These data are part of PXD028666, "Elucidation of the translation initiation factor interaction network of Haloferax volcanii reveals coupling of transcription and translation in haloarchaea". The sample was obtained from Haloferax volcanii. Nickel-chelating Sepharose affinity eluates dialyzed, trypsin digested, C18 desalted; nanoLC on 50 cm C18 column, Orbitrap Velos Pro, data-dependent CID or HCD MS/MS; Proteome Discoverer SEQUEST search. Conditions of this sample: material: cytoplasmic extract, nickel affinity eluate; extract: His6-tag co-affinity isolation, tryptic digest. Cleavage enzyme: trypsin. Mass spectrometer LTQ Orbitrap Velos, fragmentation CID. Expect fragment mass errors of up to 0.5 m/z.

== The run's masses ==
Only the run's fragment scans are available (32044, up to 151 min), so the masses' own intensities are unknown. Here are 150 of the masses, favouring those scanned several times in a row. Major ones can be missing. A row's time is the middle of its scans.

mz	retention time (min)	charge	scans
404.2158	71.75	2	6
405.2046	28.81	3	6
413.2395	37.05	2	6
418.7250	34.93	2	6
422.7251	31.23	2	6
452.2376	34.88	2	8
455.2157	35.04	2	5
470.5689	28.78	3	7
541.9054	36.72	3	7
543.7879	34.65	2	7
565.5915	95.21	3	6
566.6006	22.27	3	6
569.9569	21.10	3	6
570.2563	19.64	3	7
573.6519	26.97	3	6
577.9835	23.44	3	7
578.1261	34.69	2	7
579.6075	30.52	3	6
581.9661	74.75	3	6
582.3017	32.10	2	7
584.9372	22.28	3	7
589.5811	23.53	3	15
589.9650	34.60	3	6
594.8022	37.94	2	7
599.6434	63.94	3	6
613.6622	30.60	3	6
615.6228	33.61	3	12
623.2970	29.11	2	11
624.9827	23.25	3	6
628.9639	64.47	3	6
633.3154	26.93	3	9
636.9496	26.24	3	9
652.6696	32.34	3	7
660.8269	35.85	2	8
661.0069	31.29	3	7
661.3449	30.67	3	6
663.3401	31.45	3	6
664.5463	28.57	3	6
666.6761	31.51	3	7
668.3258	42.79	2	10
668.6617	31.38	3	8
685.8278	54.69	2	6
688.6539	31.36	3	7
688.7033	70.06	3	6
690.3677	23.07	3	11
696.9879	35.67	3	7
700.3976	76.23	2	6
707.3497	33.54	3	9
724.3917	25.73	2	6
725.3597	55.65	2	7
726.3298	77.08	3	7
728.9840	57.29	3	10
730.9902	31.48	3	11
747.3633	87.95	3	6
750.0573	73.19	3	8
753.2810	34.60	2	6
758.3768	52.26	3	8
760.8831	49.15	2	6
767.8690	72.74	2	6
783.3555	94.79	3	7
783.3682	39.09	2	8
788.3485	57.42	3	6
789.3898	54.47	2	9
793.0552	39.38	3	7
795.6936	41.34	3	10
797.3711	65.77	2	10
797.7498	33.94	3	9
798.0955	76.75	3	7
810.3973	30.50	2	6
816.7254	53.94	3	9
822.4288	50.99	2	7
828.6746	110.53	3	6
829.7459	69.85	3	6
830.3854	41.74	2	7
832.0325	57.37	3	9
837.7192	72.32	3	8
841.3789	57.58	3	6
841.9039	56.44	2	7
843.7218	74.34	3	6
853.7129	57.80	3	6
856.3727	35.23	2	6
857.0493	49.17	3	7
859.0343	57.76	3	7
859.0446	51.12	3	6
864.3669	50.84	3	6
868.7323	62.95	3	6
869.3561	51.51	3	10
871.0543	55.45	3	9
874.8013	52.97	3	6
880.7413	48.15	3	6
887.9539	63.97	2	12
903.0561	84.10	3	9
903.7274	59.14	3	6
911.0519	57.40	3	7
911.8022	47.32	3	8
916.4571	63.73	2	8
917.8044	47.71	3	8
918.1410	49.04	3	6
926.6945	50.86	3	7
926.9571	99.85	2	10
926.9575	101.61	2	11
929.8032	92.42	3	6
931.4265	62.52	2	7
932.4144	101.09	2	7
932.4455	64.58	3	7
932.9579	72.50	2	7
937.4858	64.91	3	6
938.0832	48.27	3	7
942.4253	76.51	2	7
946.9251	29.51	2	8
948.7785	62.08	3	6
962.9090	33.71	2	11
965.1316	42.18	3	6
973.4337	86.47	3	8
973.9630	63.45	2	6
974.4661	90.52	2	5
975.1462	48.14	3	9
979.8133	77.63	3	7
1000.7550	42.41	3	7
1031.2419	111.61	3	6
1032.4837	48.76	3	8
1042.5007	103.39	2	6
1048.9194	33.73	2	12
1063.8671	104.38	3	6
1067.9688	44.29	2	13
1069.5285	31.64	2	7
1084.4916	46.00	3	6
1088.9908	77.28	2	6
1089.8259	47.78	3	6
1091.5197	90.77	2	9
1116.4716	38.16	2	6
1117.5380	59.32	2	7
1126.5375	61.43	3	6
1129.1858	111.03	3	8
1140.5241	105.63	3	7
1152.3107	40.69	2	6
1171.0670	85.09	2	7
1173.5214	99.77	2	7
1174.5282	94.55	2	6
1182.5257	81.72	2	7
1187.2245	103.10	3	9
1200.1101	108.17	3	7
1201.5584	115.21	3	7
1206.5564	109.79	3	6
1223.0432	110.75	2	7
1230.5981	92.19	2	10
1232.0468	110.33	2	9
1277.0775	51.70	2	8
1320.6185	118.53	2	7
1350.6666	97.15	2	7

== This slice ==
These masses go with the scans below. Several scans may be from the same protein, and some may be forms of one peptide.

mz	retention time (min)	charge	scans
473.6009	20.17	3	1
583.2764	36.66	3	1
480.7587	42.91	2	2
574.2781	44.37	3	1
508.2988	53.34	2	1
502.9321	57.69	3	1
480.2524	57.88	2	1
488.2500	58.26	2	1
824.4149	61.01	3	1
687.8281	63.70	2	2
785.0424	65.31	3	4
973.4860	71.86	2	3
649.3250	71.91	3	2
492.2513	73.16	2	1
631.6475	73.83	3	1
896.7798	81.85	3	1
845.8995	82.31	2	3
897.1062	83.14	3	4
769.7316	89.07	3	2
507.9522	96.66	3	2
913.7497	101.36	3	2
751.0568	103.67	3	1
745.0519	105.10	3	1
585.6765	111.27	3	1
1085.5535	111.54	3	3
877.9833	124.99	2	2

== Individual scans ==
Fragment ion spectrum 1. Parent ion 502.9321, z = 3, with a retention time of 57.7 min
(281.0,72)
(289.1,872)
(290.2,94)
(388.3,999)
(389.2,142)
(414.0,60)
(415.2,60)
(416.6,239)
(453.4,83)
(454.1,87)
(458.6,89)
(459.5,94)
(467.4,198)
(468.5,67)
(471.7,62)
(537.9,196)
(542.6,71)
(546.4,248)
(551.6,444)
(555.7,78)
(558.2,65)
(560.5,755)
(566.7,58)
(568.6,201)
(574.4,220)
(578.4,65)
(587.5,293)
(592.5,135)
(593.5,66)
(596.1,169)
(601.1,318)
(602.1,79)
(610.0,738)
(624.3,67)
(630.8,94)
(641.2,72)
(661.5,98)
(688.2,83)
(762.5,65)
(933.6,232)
Fragment assignments: [(289.1, "y3 +GGR"), (388.3, "y4 +V"), (574.4, "y5 +W"), (688.2, "y6 +N"), (661.5, "b6"), (762.5, "b7 +T"), (933.6, "b9 +GN"), (467.4, "b9^2"), (560.5, "b10^2 +W"), (610.0, "b11^2 +V"), (551.6, "b10-H2O^2"), (601.1, "b11-H2O^2"), (389.2, "y4 M+1")]
Top hit: LEHPIATGNWVGGR (secure)
Source protein: DNA-directed RNA polymerase (FQA18_06735, A0A558GC96)

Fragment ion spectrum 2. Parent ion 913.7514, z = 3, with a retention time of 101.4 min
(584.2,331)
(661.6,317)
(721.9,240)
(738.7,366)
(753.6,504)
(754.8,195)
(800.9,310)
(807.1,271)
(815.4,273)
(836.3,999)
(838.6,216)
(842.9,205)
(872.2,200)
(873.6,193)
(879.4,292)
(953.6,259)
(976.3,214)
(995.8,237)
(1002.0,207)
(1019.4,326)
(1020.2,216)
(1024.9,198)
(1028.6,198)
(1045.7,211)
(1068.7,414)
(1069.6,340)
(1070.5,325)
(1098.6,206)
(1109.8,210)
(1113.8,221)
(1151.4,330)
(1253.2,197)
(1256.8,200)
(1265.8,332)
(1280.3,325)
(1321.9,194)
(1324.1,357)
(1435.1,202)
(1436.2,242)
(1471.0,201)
Fragment assignments: [(995.8, "y8"), (738.7, "y12^2"), (753.6, "b7"), (953.6, "b9 +AE"), (1068.7, "b10 +D"), (1321.9, "b13 +PVG"), (661.6, "b13^2"), (1109.8, "b20-H2O^2"), (1069.6, "b10 M+1")]
Top hit: [+42.0106]-AAERPADAEDPVGYFLQDM[+15.9949]TYHGK (probable)
Source protein: Tyrosine-type recombinase/integrase (FQA18_14100, A0A558G8F3)

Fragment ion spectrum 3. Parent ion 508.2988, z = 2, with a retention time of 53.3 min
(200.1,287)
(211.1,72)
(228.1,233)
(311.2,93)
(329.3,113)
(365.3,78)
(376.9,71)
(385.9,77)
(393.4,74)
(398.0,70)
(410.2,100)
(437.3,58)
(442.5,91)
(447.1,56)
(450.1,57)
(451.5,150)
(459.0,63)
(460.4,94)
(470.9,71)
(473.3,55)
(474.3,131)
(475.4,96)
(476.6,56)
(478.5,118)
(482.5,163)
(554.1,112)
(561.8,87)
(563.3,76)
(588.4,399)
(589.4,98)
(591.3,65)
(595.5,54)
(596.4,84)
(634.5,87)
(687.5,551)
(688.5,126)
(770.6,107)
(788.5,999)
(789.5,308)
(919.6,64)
Fragment assignments: [(474.3, "y4"), (588.4, "y5 +N"), (687.5, "y6 +V"), (788.5, "y7 +T"), (451.5, "y8^2 +L"), (228.1, "b2 +NL"), (329.3, "b3 +T"), (770.6, "y7-H2O"), (385.9, "y7-H2O^2"), (442.5, "y8-H2O^2"), (211.1, "b2-NH3"), (311.2, "b3-H2O"), (410.2, "b4-H2O"), (200.1, "a2"), (589.4, "y5 M+1"), (688.5, "y6 M+1"), (789.5, "y7 M+1")]
Top hit: NLTVNTVVR (secure)
Source protein: DNA-directed RNA polymerase (FQA18_06735, A0A558GC96)

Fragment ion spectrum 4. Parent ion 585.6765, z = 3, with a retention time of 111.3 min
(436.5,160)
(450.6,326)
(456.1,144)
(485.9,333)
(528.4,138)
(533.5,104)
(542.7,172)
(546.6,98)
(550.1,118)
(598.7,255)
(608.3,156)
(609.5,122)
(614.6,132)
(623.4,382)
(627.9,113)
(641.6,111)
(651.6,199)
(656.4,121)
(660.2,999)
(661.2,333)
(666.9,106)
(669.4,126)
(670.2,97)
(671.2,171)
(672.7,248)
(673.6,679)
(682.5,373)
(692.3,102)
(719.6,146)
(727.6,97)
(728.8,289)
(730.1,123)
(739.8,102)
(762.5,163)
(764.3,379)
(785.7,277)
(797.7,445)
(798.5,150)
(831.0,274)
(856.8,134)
Fragment assignments: [(672.7, "y6"), (785.7, "y7 +L"), (856.8, "y8 +A"), (660.2, "y12^2"), (728.8, "y13^2 +H"), (764.3, "y14^2 +A"), (762.5, "b7"), (450.6, "b8^2 +H"), (485.9, "b9^2 +A"), (542.7, "b10^2 +L"), (641.6, "b12^2 +VV"), (692.3, "b13^2 +T")]
Top hit: DIAHPLDHALVVTLLK (secure)
Source protein: Tyrosine-type recombinase/integrase (FQA18_14100, A0A558G8F3)

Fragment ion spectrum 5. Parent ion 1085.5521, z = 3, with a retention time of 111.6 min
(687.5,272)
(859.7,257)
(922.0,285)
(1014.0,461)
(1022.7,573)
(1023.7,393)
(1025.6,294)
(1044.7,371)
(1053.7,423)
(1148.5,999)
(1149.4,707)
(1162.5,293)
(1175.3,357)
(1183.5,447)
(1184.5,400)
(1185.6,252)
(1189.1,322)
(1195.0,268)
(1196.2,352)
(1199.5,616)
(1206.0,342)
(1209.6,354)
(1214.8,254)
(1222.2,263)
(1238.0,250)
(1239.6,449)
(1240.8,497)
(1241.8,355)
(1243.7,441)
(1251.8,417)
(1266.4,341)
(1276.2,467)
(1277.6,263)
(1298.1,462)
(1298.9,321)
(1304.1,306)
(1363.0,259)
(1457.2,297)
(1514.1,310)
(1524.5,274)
Fragment assignments: [(687.5, "y6"), (1022.7, "y9 +YGD"), (1251.8, "y11 +TK"), (922.0, "y16^2"), (1148.5, "y20^2"), (1183.5, "y21^2 +A"), (1298.1, "y23^2 +DL"), (859.7, "y8 or y23-H2O^3"), (1023.7, "y9 M+1")]
Top hit: VLMTSEDLAPNKILAEYDTKYGDEIQVAK (probable)
Source protein: DNA-directed RNA polymerase (FQA18_06735, A0A558GC96)

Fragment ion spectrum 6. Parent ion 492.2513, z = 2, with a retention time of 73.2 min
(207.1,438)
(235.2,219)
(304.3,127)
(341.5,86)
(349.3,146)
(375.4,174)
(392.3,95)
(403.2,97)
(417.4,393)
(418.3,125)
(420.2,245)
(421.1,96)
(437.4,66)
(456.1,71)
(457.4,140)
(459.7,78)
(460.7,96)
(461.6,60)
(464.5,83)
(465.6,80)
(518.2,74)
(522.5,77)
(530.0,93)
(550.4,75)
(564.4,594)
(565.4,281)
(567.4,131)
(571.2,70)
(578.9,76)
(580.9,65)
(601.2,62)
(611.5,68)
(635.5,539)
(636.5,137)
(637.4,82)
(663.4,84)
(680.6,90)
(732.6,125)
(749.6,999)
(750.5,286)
Fragment assignments: [(304.3, "y2 +ER"), (417.4, "y3 +L"), (564.4, "y4 +F"), (635.5, "y5 +A"), (749.6, "y6 +N"), (375.4, "y6^2"), (235.2, "b2 +SF"), (349.3, "b3 +N"), (420.2, "b4 +A"), (567.4, "b5 +F"), (680.6, "b6 +L"), (403.2, "b4-NH3"), (550.4, "b5-NH3"), (663.4, "b6-NH3"), (207.1, "a2"), (392.3, "a4"), (418.3, "y3 M+1"), (421.1, "b4 M+1"), (565.4, "y4 M+1"), (636.5, "y5 M+1"), (750.5, "y6 M+1")]
Top hit: SFNAFLER (secure)
Source protein: DNA-directed RNA polymerase (FQA18_06735, A0A558GC96)

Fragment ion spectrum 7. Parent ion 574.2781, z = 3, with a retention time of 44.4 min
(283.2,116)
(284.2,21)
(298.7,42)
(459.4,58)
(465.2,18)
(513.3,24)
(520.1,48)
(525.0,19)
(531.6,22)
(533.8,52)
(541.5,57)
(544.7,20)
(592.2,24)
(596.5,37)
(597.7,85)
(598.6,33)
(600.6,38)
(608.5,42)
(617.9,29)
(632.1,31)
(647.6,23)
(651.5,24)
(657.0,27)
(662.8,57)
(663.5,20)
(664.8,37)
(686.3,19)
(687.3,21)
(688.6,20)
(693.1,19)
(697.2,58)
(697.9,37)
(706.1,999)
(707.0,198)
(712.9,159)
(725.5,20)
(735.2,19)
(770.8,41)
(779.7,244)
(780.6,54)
Fragment assignments: [(459.4, "y3 +HFR"), (597.7, "y9^2"), (706.1, "y11^2 +SE"), (779.7, "y12^2 +F"), (283.2, "a2")]
Top hit: YFSEERLAEHHFR (secure)
Source protein: DNA-directed RNA polymerase (FQA18_06735, A0A558GC96)

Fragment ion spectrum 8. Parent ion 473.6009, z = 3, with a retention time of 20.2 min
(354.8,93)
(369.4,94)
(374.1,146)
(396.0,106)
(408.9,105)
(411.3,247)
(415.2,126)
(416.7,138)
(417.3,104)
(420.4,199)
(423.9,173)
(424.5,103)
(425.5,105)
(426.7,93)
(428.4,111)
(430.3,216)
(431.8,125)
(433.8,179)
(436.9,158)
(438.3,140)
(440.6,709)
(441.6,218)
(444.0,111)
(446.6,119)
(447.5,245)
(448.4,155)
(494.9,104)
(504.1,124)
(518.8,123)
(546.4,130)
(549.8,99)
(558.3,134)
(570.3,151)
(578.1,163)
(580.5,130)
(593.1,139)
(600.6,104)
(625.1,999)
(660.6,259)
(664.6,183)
Fragment assignments: [(411.3, "y6^2"), (504.1, "y8^2 +GK"), (625.1, "y11^2 +GGQ"), (660.6, "y12^2 +A"), (440.6, "y12^3"), (438.3, "b9^2")]
Top hit: VAGGQGKNYQLKR (uncertain)
Source protein: DNA-directed RNA polymerase (FQA18_06735, A0A558GC96), if the peptide is right

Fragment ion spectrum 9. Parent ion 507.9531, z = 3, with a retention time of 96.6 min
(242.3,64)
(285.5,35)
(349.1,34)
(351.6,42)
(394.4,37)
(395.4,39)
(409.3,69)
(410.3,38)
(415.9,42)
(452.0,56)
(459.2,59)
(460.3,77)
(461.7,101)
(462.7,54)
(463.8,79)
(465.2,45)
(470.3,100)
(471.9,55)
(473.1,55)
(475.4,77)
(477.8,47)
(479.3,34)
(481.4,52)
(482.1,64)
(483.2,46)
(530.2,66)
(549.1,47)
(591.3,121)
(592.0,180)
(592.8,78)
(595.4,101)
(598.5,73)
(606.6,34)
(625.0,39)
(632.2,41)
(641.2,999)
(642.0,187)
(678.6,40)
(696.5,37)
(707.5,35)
Fragment assignments: [(461.7, "y7^2"), (591.3, "y10^2 +SGD"), (641.2, "y11^2 +V"), (470.3, "y12^3 +K"), (242.3, "b2 +LK")]
Top hit: LKVSGDLMKDLFR (probable)
Source protein: DNA-directed RNA polymerase (FQA18_06735, A0A558GC96)

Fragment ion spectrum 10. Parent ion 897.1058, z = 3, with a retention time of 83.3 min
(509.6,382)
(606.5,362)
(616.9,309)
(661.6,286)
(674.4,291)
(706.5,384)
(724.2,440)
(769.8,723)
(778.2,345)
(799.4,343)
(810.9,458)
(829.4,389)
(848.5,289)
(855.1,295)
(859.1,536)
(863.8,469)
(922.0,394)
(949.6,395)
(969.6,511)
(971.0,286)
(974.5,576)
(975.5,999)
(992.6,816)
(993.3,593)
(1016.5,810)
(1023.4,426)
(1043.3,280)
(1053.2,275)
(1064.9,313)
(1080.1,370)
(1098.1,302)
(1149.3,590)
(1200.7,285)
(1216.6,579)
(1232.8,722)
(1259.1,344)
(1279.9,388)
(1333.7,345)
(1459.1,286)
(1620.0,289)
Fragment assignments: [(706.5, "y6"), (949.6, "y9 +GSV"), (1232.8, "y12 +PSV"), (616.9, "y12^2"), (674.4, "y13^2 +D"), (1200.7, "b12"), (778.2, "b16^2"), (992.6, "b21^2"), (1043.3, "b22^2 +T")]
Top hit: AALDGRGPSIYVAADPSVGSVTN[+0.9840]GEER (favoured)
Source protein: Tyrosine-type recombinase/integrase (FQA18_14100, A0A558G8F3), if the peptide is right

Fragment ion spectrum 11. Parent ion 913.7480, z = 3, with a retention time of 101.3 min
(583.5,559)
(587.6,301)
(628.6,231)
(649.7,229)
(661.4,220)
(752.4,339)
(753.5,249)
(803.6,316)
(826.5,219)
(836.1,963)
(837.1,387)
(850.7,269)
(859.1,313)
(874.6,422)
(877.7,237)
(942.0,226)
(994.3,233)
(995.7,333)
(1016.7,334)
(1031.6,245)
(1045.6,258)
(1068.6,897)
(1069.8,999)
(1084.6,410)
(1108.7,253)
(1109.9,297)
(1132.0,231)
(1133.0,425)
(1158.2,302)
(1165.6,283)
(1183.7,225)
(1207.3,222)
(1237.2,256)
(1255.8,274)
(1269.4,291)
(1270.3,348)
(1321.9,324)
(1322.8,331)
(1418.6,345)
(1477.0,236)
The same precursor as scan 2 and at about the same time. Shared peaks include scan 2's b10, b13, b13^2 and y8.
Fragment assignments: [(752.4, "y6"), (995.7, "y8 +QD"), (1108.7, "y9 +L"), (1255.8, "y10 +F"), (628.6, "y10^2"), (1418.6, "y11 +Y"), (994.3, "y17^2"), (1068.6, "b10"), (1165.6, "b11 +P"), (583.5, "b11^2"), (1321.9, "b13 +VG"), (661.4, "b13^2"), (1109.9, "b20-H2O^2"), (1322.8, "b13 M+1")]
Top hit: [+42.0106]-AAERPADAEDPVGYFLQDM[+15.9949]TYHGK (probable)
Source protein: Tyrosine-type recombinase/integrase (FQA18_14100, A0A558G8F3)

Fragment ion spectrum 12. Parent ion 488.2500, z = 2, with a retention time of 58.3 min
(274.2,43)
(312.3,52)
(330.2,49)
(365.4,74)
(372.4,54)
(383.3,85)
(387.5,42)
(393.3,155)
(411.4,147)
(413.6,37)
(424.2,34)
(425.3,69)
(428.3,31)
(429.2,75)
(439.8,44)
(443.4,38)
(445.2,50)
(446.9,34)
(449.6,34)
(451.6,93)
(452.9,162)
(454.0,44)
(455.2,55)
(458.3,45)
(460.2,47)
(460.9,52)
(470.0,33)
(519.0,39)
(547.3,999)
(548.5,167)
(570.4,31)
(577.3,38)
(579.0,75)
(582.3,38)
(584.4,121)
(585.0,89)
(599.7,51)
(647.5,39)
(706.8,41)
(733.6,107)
Fragment assignments: [(547.3, "y4"), (733.6, "y6 +SV"), (330.2, "b3 +ELS"), (429.2, "b4 +V"), (312.3, "b3-H2O"), (411.4, "b4-H2O"), (548.5, "y4 M+1")]
Top hit: ELSVPQM[+15.9949]R (probable)
Source protein: Tyrosine-type recombinase/integrase (FQA18_14100, A0A558G8F3)

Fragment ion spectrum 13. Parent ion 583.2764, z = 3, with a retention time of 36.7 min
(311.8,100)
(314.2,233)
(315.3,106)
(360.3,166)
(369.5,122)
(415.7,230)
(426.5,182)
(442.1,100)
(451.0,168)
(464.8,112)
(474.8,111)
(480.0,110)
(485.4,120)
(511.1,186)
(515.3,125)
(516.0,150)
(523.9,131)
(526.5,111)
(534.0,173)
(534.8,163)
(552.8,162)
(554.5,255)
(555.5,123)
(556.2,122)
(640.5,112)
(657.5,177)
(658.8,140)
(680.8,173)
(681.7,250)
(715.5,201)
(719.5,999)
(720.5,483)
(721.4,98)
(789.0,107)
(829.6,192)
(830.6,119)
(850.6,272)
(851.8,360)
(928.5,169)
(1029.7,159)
Fragment assignments: [(485.4, "y3 +YFR"), (719.5, "y5 +PH"), (715.5, "b7"), (829.6, "b8 +N"), (928.5, "b9 +V"), (464.8, "b9^2"), (1029.7, "b10 +T"), (515.3, "b10^2"), (720.5, "y5 M+1"), (830.6, "b8 M+1")]
Top hit: AGGDREENVTPHYFR (probable)
Source protein: Tyrosine-type recombinase/integrase (FQA18_14100, A0A558G8F3)

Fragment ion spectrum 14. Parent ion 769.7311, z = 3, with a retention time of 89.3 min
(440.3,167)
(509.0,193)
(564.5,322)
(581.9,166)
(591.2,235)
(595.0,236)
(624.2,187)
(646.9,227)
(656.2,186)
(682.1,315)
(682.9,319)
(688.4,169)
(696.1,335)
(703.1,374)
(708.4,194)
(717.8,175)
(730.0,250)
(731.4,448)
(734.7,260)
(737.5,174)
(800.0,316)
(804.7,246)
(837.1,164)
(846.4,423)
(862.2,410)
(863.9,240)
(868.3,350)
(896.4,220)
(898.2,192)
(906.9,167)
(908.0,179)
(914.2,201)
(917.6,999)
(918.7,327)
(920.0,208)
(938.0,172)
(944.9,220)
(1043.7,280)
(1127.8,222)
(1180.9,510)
Fragment assignments: [(846.4, "y8"), (917.6, "y9 +A"), (1127.8, "y11 +PI"), (564.5, "y11^2"), (1043.7, "b9"), (1180.9, "b10 +H"), (591.2, "b10^2"), (696.1, "b12^2 +PI"), (731.4, "b13^2 +A"), (581.9, "b10-H2O^2"), (918.7, "y9 M+1")]
Top hit: SDVLTERLEHPIATGNWVGGR (probable)
Source protein: DNA-directed RNA polymerase (FQA18_06735, A0A558GC96)

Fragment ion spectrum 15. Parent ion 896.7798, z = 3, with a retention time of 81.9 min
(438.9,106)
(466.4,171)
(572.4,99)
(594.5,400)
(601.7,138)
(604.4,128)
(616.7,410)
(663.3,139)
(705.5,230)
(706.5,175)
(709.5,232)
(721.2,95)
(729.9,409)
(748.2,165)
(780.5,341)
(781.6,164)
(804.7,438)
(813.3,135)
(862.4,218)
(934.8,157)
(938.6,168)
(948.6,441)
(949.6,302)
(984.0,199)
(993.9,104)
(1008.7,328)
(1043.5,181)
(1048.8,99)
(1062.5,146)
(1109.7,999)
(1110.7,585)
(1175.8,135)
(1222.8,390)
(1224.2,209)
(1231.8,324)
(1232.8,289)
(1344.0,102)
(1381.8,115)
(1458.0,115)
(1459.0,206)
Fragment assignments: [(604.4, "y5"), (705.5, "y6 +T"), (804.7, "y7 +V"), (948.6, "y9 +GS"), (1231.8, "y12 +PSV"), (616.7, "y12^2"), (709.5, "y14^2 +AD"), (938.6, "b10"), (1458.0, "b15"), (729.9, "b15^2"), (1043.5, "b22^2"), (949.6, "y9 M+1"), (1232.8, "y12 M+1")]
Top hit: AALDGRGPSIYVAADPSVGSVTNGEER (probable)
Source protein: Tyrosine-type recombinase/integrase (FQA18_14100, A0A558G8F3)

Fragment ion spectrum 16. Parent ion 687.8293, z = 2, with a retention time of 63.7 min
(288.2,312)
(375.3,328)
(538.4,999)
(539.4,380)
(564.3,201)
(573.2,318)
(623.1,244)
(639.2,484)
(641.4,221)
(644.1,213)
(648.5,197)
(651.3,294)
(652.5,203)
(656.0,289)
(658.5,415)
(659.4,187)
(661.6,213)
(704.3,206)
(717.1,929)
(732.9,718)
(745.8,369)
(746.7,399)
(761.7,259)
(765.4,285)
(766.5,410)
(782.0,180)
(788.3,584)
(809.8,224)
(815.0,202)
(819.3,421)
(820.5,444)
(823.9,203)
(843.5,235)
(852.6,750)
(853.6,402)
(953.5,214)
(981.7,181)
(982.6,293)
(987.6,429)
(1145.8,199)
Fragment assignments: [(288.2, "y2 +LR"), (375.3, "y3 +S"), (538.4, "y4 +Y"), (651.3, "y5 +I"), (765.4, "y6 +N"), (852.6, "y7 +S"), (981.7, "y8 +E"), (573.2, "y9^2 +Y"), (819.3, "b7-H2O"), (539.4, "y4 M+1"), (853.6, "y7 M+1")]
Top hit: ETYESNIYSLR (secure)
Source protein: Tyrosine-type recombinase/integrase (FQA18_14100, A0A558G8F3)

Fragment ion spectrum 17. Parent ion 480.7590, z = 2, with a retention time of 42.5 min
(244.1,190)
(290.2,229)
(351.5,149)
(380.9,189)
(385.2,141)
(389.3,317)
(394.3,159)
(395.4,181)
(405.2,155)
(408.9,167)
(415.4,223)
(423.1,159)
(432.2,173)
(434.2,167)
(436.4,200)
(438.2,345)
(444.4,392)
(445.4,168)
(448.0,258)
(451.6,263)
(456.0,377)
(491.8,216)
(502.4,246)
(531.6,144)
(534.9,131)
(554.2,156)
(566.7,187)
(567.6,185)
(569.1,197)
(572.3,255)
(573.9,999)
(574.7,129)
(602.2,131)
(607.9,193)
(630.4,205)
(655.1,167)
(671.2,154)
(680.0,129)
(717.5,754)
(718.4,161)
Fragment assignments: [(290.2, "y2 +DR"), (389.3, "y3 +V"), (502.4, "y4 +L"), (630.4, "y5 +Q"), (717.5, "y6 +S"), (408.9, "y7^2 +V"), (244.1, "b3 +SGV"), (572.3, "b6 +SQL"), (718.4, "y6 M+1")]
Top hit: SGVSQLVDR (secure)
Source protein: DNA-directed RNA polymerase (FQA18_06735, A0A558GC96)

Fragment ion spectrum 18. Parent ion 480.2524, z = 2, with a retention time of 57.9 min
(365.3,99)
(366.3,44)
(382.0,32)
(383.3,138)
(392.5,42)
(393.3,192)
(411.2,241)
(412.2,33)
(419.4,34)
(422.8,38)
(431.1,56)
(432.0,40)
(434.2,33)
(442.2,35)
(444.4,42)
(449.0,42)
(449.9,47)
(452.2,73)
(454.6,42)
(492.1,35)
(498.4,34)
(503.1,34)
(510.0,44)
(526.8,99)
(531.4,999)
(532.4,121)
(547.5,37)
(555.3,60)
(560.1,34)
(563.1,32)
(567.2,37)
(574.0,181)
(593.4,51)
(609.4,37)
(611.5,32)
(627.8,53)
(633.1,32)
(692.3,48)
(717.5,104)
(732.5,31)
Fragment assignments: [(434.2, "y3 +QMR"), (531.4, "y4 +P"), (717.5, "y6 +SV"), (411.2, "b4-H2O"), (412.2, "b4-H2O M+1"), (532.4, "y4 M+1")]
Top hit: ELSVPQMR (favoured)
Source protein: Tyrosine-type recombinase/integrase (FQA18_14100, A0A558G8F3), if the peptide is right

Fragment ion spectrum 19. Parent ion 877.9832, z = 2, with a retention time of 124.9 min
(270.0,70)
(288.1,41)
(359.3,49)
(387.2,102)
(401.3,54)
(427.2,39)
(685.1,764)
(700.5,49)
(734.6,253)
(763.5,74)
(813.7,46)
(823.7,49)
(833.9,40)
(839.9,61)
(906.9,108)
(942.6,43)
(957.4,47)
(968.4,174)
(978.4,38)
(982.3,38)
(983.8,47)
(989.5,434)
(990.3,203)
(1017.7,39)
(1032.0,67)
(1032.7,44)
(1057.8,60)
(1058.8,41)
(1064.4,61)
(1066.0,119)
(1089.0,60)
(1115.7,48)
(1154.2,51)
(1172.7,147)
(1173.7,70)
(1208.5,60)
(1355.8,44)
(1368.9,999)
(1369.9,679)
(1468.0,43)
Fragment assignments: [(401.3, "y3 +LLR"), (700.5, "y6 +EAV"), (813.7, "y7 +L"), (1057.8, "y9 +DE"), (1172.7, "y10 +D"), (1368.9, "y12 +PV"), (685.1, "y12^2"), (734.6, "y13^2 +V"), (387.2, "b4"), (359.3, "a4"), (1058.8, "y9 M+1"), (1173.7, "y10 M+1"), (1369.9, "y12 M+1")]
Top hit: STVVPVDDELEAVLLR (secure)
Source protein: Tyrosine-type recombinase/integrase (FQA18_14100, A0A558G8F3)

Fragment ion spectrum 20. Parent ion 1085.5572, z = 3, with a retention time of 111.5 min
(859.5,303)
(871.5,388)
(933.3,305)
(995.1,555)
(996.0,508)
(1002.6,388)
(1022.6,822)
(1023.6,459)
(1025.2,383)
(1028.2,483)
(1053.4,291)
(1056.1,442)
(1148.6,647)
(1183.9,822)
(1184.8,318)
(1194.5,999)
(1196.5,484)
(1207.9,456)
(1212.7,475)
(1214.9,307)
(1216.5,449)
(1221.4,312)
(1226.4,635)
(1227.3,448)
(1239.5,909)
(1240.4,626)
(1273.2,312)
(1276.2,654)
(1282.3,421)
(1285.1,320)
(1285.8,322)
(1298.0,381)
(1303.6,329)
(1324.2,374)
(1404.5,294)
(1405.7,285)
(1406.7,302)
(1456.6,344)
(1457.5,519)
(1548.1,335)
Same precursor as scan 5 and at about the same time. The peaks in common include scan 5's y9, y20^2, y21^2 and y23^2.
Fragment assignments: [(859.5, "y8"), (1022.6, "y9 +Y"), (1148.6, "y20^2"), (1183.9, "y21^2 +A"), (1298.0, "y23^2 +DL"), (1456.6, "y26^2 +TSE"), (1002.6, "b18^2"), (1053.4, "b19^2 +T"), (1023.6, "y9 M+1")]
Top hit: VLMTSEDLAPNKILAEYDTKYGDEIQVAK (probable)
Source protein: DNA-directed RNA polymerase (FQA18_06735, A0A558GC96)

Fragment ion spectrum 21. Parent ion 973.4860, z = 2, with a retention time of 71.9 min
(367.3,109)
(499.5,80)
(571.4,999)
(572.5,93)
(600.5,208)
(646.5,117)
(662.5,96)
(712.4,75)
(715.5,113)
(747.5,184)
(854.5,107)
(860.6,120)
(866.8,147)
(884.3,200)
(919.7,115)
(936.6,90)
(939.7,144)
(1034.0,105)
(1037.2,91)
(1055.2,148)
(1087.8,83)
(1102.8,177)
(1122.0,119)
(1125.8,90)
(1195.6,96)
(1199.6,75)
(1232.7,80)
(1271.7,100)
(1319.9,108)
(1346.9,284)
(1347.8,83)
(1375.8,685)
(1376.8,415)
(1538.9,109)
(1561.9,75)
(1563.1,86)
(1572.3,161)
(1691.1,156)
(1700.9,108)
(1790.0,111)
Fragment assignments: [(600.5, "y5"), (747.5, "y6 +F"), (860.6, "y7 +L"), (1102.8, "y9 +EL"), (1375.8, "y12 +GSE"), (1561.9, "y14 +AD"), (1691.1, "y15 +E"), (571.4, "b5"), (715.5, "b7 +GS"), (1199.6, "b11"), (1346.9, "b12 +F"), (1700.9, "b15 +PQE"), (367.3, "b3-H2O"), (572.5, "b5 M+1"), (1347.8, "b12 M+1"), (1376.8, "y12 M+1")]
Top hit: VREADGSEELLFPQEAR (secure)
Source protein: DNA-directed RNA polymerase (FQA18_06735, A0A558GC96)

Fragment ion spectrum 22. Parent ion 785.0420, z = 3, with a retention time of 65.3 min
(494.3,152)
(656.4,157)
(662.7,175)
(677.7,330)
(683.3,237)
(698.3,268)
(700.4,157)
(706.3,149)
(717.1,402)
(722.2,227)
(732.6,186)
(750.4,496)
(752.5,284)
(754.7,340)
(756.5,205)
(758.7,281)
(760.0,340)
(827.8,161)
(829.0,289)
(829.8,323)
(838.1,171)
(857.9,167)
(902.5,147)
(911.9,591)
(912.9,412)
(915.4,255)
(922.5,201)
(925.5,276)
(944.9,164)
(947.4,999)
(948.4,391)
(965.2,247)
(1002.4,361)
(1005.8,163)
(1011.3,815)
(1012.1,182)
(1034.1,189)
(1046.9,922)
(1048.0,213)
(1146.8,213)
Fragment assignments: [(717.1, "y12^2"), (838.1, "y14^2 +EL"), (911.9, "y15^2 +M[+15.9949]"), (947.4, "y16^2 +A"), (1011.3, "y17^2 +Q"), (1046.9, "y18^2 +A"), (698.3, "y18^3"), (829.0, "y14-H2O^2")]
Top hit: NFAQAM[+15.9949]ELSQNVEDEQSLKR (probable)
Source protein: DNA-directed RNA polymerase (FQA18_06735, A0A558GC96)

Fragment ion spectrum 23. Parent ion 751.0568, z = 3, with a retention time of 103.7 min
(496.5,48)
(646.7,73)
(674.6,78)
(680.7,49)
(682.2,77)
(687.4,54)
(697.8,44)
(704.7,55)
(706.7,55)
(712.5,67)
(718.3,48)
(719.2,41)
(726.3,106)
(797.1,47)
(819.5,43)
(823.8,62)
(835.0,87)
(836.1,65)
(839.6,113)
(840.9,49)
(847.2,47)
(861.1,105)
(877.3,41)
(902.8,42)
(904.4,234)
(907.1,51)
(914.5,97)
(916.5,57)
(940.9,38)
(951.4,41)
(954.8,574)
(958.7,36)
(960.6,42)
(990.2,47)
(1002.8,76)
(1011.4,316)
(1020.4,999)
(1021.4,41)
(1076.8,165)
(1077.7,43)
Fragment assignments: [(726.3, "y6"), (839.6, "y7 +L"), (904.4, "y16^2"), (954.8, "y17^2 +T"), (1020.4, "y18^2 +M"), (1076.8, "y19^2 +L"), (960.6, "b9")]
Top hit: VLMTSEDLAPNKILAEYDTK (probable)
Source protein: DNA-directed RNA polymerase (FQA18_06735, A0A558GC96)

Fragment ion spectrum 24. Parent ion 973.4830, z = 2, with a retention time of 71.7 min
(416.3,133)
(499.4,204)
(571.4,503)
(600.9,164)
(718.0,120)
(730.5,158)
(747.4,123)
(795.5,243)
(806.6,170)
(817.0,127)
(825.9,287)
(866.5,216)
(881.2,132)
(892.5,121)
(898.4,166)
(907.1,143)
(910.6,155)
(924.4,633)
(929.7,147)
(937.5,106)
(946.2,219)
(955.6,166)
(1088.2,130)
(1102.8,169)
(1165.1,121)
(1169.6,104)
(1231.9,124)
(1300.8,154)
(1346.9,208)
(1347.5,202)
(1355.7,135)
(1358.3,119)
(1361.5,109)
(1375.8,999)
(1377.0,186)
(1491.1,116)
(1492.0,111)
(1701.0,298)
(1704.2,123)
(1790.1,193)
The same precursor as scan 21 and at about the same time. Shared peaks include that scan's b5, b12, b15, y6, y9 and y12.
Fragment assignments: [(747.4, "y6"), (1102.8, "y9 +ELL"), (1231.9, "y10 +E"), (1375.8, "y12 +GS"), (924.4, "y16^2"), (571.4, "b5"), (1346.9, "b12"), (1701.0, "b15 +PQE"), (730.5, "y6-NH3"), (1300.8, "y11-H2O"), (955.6, "y8-H2O or b9-H2O")]
Top hit: VREADGSEELLFPQEAR (secure)
Source protein: DNA-directed RNA polymerase (FQA18_06735, A0A558GC96)

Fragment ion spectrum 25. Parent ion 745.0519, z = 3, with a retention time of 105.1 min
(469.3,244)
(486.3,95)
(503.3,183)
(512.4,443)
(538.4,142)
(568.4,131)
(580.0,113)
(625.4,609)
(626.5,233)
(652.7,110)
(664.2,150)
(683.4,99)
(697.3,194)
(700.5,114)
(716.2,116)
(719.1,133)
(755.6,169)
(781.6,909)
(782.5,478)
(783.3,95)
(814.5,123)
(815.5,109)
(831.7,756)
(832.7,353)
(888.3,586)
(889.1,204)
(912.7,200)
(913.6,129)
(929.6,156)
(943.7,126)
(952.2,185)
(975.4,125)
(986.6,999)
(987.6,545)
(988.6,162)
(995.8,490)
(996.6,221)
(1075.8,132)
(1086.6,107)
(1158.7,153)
Fragment assignments: [(512.4, "y4"), (625.4, "y5 +L"), (781.6, "y7 +GV"), (912.7, "y8 +M"), (1075.8, "y9 +Y"), (538.4, "y9^2"), (831.7, "y14^2"), (888.3, "y15^2 +L"), (952.2, "y16^2 +Q"), (995.8, "y17^2 +S"), (664.2, "y17^3"), (697.3, "y18^3 +V"), (1158.7, "b11"), (580.0, "b11^2"), (755.6, "b14^2 +YMG"), (626.5, "y5 M+1"), (782.5, "y7 M+1"), (913.6, "y8 M+1")]
Top hit: SGVSQLVDRTDYMGVLSHLR (secure)
Source protein: DNA-directed RNA polymerase (FQA18_06735, A0A558GC96)

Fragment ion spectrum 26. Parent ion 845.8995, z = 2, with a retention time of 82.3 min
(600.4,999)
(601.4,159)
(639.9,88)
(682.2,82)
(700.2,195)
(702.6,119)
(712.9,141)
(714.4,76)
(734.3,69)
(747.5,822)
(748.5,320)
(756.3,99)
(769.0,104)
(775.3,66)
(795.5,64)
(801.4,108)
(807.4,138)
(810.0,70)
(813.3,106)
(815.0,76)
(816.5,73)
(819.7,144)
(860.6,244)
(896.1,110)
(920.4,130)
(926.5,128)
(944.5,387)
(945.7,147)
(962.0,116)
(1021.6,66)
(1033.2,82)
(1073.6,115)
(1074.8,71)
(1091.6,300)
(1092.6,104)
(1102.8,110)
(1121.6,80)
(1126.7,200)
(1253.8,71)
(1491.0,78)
Against scan 24, this peptide measures about 255.17 Da lighter. Recurring here: that scan's y6 and y9. Moved by the same mass: scan 24's b12 to 1091.6 (b10 here).
Fragment assignments: [(600.4, "y5"), (747.5, "y6 +F"), (860.6, "y7 +L"), (1102.8, "y9 +EL"), (944.5, "b9"), (1091.6, "b10 +F"), (926.5, "b9-H2O"), (1073.6, "b10-H2O"), (601.4, "y5 M+1"), (748.5, "y6 M+1"), (945.7, "b9 M+1"), (1074.8, "b10-H2O M+1"), (1092.6, "b10 M+1")]
Top hit: EADGSEELLFPQEAR (probable)
Source protein: DNA-directed RNA polymerase (FQA18_06735, A0A558GC96)

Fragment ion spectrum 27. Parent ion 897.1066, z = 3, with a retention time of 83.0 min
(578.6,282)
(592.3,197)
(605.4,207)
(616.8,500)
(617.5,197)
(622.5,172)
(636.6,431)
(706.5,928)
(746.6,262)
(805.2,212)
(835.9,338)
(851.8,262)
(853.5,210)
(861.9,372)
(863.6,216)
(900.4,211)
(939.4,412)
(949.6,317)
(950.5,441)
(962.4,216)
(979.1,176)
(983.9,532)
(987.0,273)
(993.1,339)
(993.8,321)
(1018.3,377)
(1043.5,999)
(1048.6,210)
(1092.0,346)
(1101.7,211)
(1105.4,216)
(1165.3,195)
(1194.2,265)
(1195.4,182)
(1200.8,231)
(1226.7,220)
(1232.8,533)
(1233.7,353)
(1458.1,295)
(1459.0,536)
Fragment assignments: [(605.4, "y5"), (706.5, "y6 +T"), (949.6, "y9 +GSV"), (1048.6, "y10 +V"), (1232.8, "y12 +PS"), (1101.7, "b11"), (1200.8, "b12 +V"), (636.6, "b13^2 +A"), (1043.5, "b22^2"), (983.9, "b21-H2O^2"), (1233.7, "y12 M+1")]
Top hit: AALDGRGPSIYVAADPSVGSVTN[+0.9840]GEER (favoured)
Source protein: Tyrosine-type recombinase/integrase (FQA18_14100, A0A558G8F3), if the peptide is right

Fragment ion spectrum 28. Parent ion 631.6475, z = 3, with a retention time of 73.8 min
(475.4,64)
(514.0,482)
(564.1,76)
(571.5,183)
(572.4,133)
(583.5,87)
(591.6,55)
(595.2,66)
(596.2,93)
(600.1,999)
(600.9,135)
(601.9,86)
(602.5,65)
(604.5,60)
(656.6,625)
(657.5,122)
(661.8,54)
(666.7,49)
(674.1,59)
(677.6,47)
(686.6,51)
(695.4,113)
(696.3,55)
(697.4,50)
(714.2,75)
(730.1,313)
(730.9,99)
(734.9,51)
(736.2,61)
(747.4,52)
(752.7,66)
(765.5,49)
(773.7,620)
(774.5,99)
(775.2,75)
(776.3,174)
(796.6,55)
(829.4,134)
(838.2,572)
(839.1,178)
Fragment assignments: [(475.4, "y5"), (514.0, "y10^2"), (571.5, "y11^2 +D"), (600.1, "y12^2 +G"), (656.6, "y13^2 +L"), (730.1, "y14^2 +F"), (773.7, "y15^2 +S"), (838.2, "y16^2 +E"), (695.4, "b6"), (604.5, "b11^2"), (696.3, "b6 M+1")]
Top hit: AFESFLGDPSRNPAGTAR (secure)
Source protein: Tyrosine-type recombinase/integrase (FQA18_14100, A0A558G8F3)

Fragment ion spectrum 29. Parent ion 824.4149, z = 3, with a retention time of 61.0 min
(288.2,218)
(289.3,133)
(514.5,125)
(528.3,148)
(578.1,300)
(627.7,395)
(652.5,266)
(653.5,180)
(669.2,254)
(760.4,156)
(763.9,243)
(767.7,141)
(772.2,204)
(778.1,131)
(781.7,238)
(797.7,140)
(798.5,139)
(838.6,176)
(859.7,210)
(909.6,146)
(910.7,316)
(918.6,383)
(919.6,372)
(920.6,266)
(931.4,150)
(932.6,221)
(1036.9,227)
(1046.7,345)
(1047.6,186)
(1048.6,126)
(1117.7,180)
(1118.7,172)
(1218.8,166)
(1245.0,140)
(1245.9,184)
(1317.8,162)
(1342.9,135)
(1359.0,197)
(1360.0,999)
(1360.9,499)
Fragment assignments: [(652.5, "y5"), (838.6, "y7 +AD"), (909.6, "y8 +A"), (1046.7, "y9 +H"), (1117.7, "y10 +A"), (1218.8, "y11 +T"), (1317.8, "y12 +V"), (931.4, "y17^2"), (781.7, "b7"), (918.6, "b8 +H"), (528.3, "b9^2 +H"), (578.1, "b10^2 +V"), (627.7, "b11^2 +V"), (910.7, "b17^2"), (669.2, "b12-H2O^2"), (1047.6, "y9 M+1")]
Top hit: RLEPDAVHHVVTAHAADAGWYR (secure)
Source protein: Tyrosine-type recombinase/integrase (FQA18_14100, A0A558G8F3)

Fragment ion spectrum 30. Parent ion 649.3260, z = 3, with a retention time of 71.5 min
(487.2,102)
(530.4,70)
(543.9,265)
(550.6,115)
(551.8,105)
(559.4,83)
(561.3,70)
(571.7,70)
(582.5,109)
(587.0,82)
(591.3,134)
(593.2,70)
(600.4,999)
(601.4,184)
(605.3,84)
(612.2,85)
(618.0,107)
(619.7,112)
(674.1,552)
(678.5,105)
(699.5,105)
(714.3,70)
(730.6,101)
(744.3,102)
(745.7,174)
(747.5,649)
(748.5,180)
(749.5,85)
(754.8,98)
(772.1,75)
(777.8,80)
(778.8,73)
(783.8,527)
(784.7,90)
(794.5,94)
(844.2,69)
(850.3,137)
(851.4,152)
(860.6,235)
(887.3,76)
The same neutral mass as scan 21, at another charge and at about the same time. The peaks in common include scan 21's y5, y6 and y7.
Fragment assignments: [(600.4, "y5"), (747.5, "y6 +F"), (860.6, "y7 +L"), (543.9, "b10^2"), (674.1, "b12^2 +LF"), (851.4, "b15^2 +PQE"), (487.2, "b9^2 or y8^2"), (601.4, "y5 M+1"), (748.5, "y6 M+1")]
Top hit: VREADGSEELLFPQEAR (secure)
Source protein: DNA-directed RNA polymerase (FQA18_06735, A0A558GC96)

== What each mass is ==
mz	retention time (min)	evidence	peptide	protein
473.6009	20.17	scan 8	VAGGQGKNYQLKR (only a guess)	DNA-directed RNA polymerase (A0A558GC96), if the peptide is right
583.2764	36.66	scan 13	AGGDREENVTPHYFR	Tyrosine-type recombinase/integrase (A0A558G8F3)
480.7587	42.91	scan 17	SGVSQLVDR	DNA-directed RNA polymerase (A0A558GC96)
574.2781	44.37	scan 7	YFSEERLAEHHFR	DNA-directed RNA polymerase (A0A558GC96)
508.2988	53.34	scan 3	NLTVNTVVR	DNA-directed RNA polymerase (A0A558GC96)
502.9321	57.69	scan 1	LEHPIATGNWVGGR	DNA-directed RNA polymerase (A0A558GC96)
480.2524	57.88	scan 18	ELSVPQMR (uncertain)	Tyrosine-type recombinase/integrase (A0A558G8F3), if the peptide is right
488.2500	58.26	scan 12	ELSVPQM[+15.9949]R	Tyrosine-type recombinase/integrase (A0A558G8F3)
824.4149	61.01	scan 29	RLEPDAVHHVVTAHAADAGWYR	Tyrosine-type recombinase/integrase (A0A558G8F3)
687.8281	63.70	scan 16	ETYESNIYSLR	Tyrosine-type recombinase/integrase (A0A558G8F3)
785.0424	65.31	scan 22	NFAQAM[+15.9949]ELSQNVEDEQSLKR	DNA-directed RNA polymerase (A0A558GC96)
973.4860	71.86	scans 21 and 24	VREADGSEELLFPQEAR	DNA-directed RNA polymerase (A0A558GC96)
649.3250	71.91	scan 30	VREADGSEELLFPQEAR	DNA-directed RNA polymerase (A0A558GC96)
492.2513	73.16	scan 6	SFNAFLER	DNA-directed RNA polymerase (A0A558GC96)
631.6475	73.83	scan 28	AFESFLGDPSRNPAGTAR	Tyrosine-type recombinase/integrase (A0A558G8F3)
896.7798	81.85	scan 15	AALDGRGPSIYVAADPSVGSVTNGEER	Tyrosine-type recombinase/integrase (A0A558G8F3)
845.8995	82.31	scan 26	EADGSEELLFPQEAR	DNA-directed RNA polymerase (A0A558GC96)
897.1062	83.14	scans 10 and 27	AALDGRGPSIYVAADPSVGSVTN[+0.9840]GEER (uncertain)	Tyrosine-type recombinase/integrase (A0A558G8F3), if the peptide is right
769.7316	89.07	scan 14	SDVLTERLEHPIATGNWVGGR	DNA-directed RNA polymerase (A0A558GC96)
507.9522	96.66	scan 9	LKVSGDLMKDLFR	DNA-directed RNA polymerase (A0A558GC96)
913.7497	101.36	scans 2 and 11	[+42.0106]-AAERPADAEDPVGYFLQDM[+15.9949]TYHGK	Tyrosine-type recombinase/integrase (A0A558G8F3)
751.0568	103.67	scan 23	VLMTSEDLAPNKILAEYDTK	DNA-directed RNA polymerase (A0A558GC96)
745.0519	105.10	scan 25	SGVSQLVDRTDYMGVLSHLR	DNA-directed RNA polymerase (A0A558GC96)
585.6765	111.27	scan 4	DIAHPLDHALVVTLLK	Tyrosine-type recombinase/integrase (A0A558G8F3)
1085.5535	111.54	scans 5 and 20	VLMTSEDLAPNKILAEYDTKYGDEIQVAK	DNA-directed RNA polymerase (A0A558GC96)
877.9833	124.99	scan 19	STVVPVDDELEAVLLR	Tyrosine-type recombinase/integrase (A0A558G8F3)

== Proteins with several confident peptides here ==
- Scans 1, 3, 5, 6, 7, 9, 14, 17, 20, 21, 22, 23, 24, 25, 26 and 30: 13 peptides of DNA-directed RNA polymerase (FQA18_06735, A0A558GC96). These scans cover residues 13-33, 72-88, 167-195, 353-365, 388-437 and 479-498 of its 521 residues. Scan 8 may belong here too.
- Scans 2, 4, 11, 12, 13, 15, 16, 19, 28 and 29: 9 peptides of Tyrosine-type recombinase/integrase (FQA18_14100, A0A558G8F3). These scans cover residues 2-25, 39-56, 127-134, 139-154, 185-211, 220-235, 261-297 and 339-349 of its 349 residues. Scans 10, 18 and 27 may belong here too.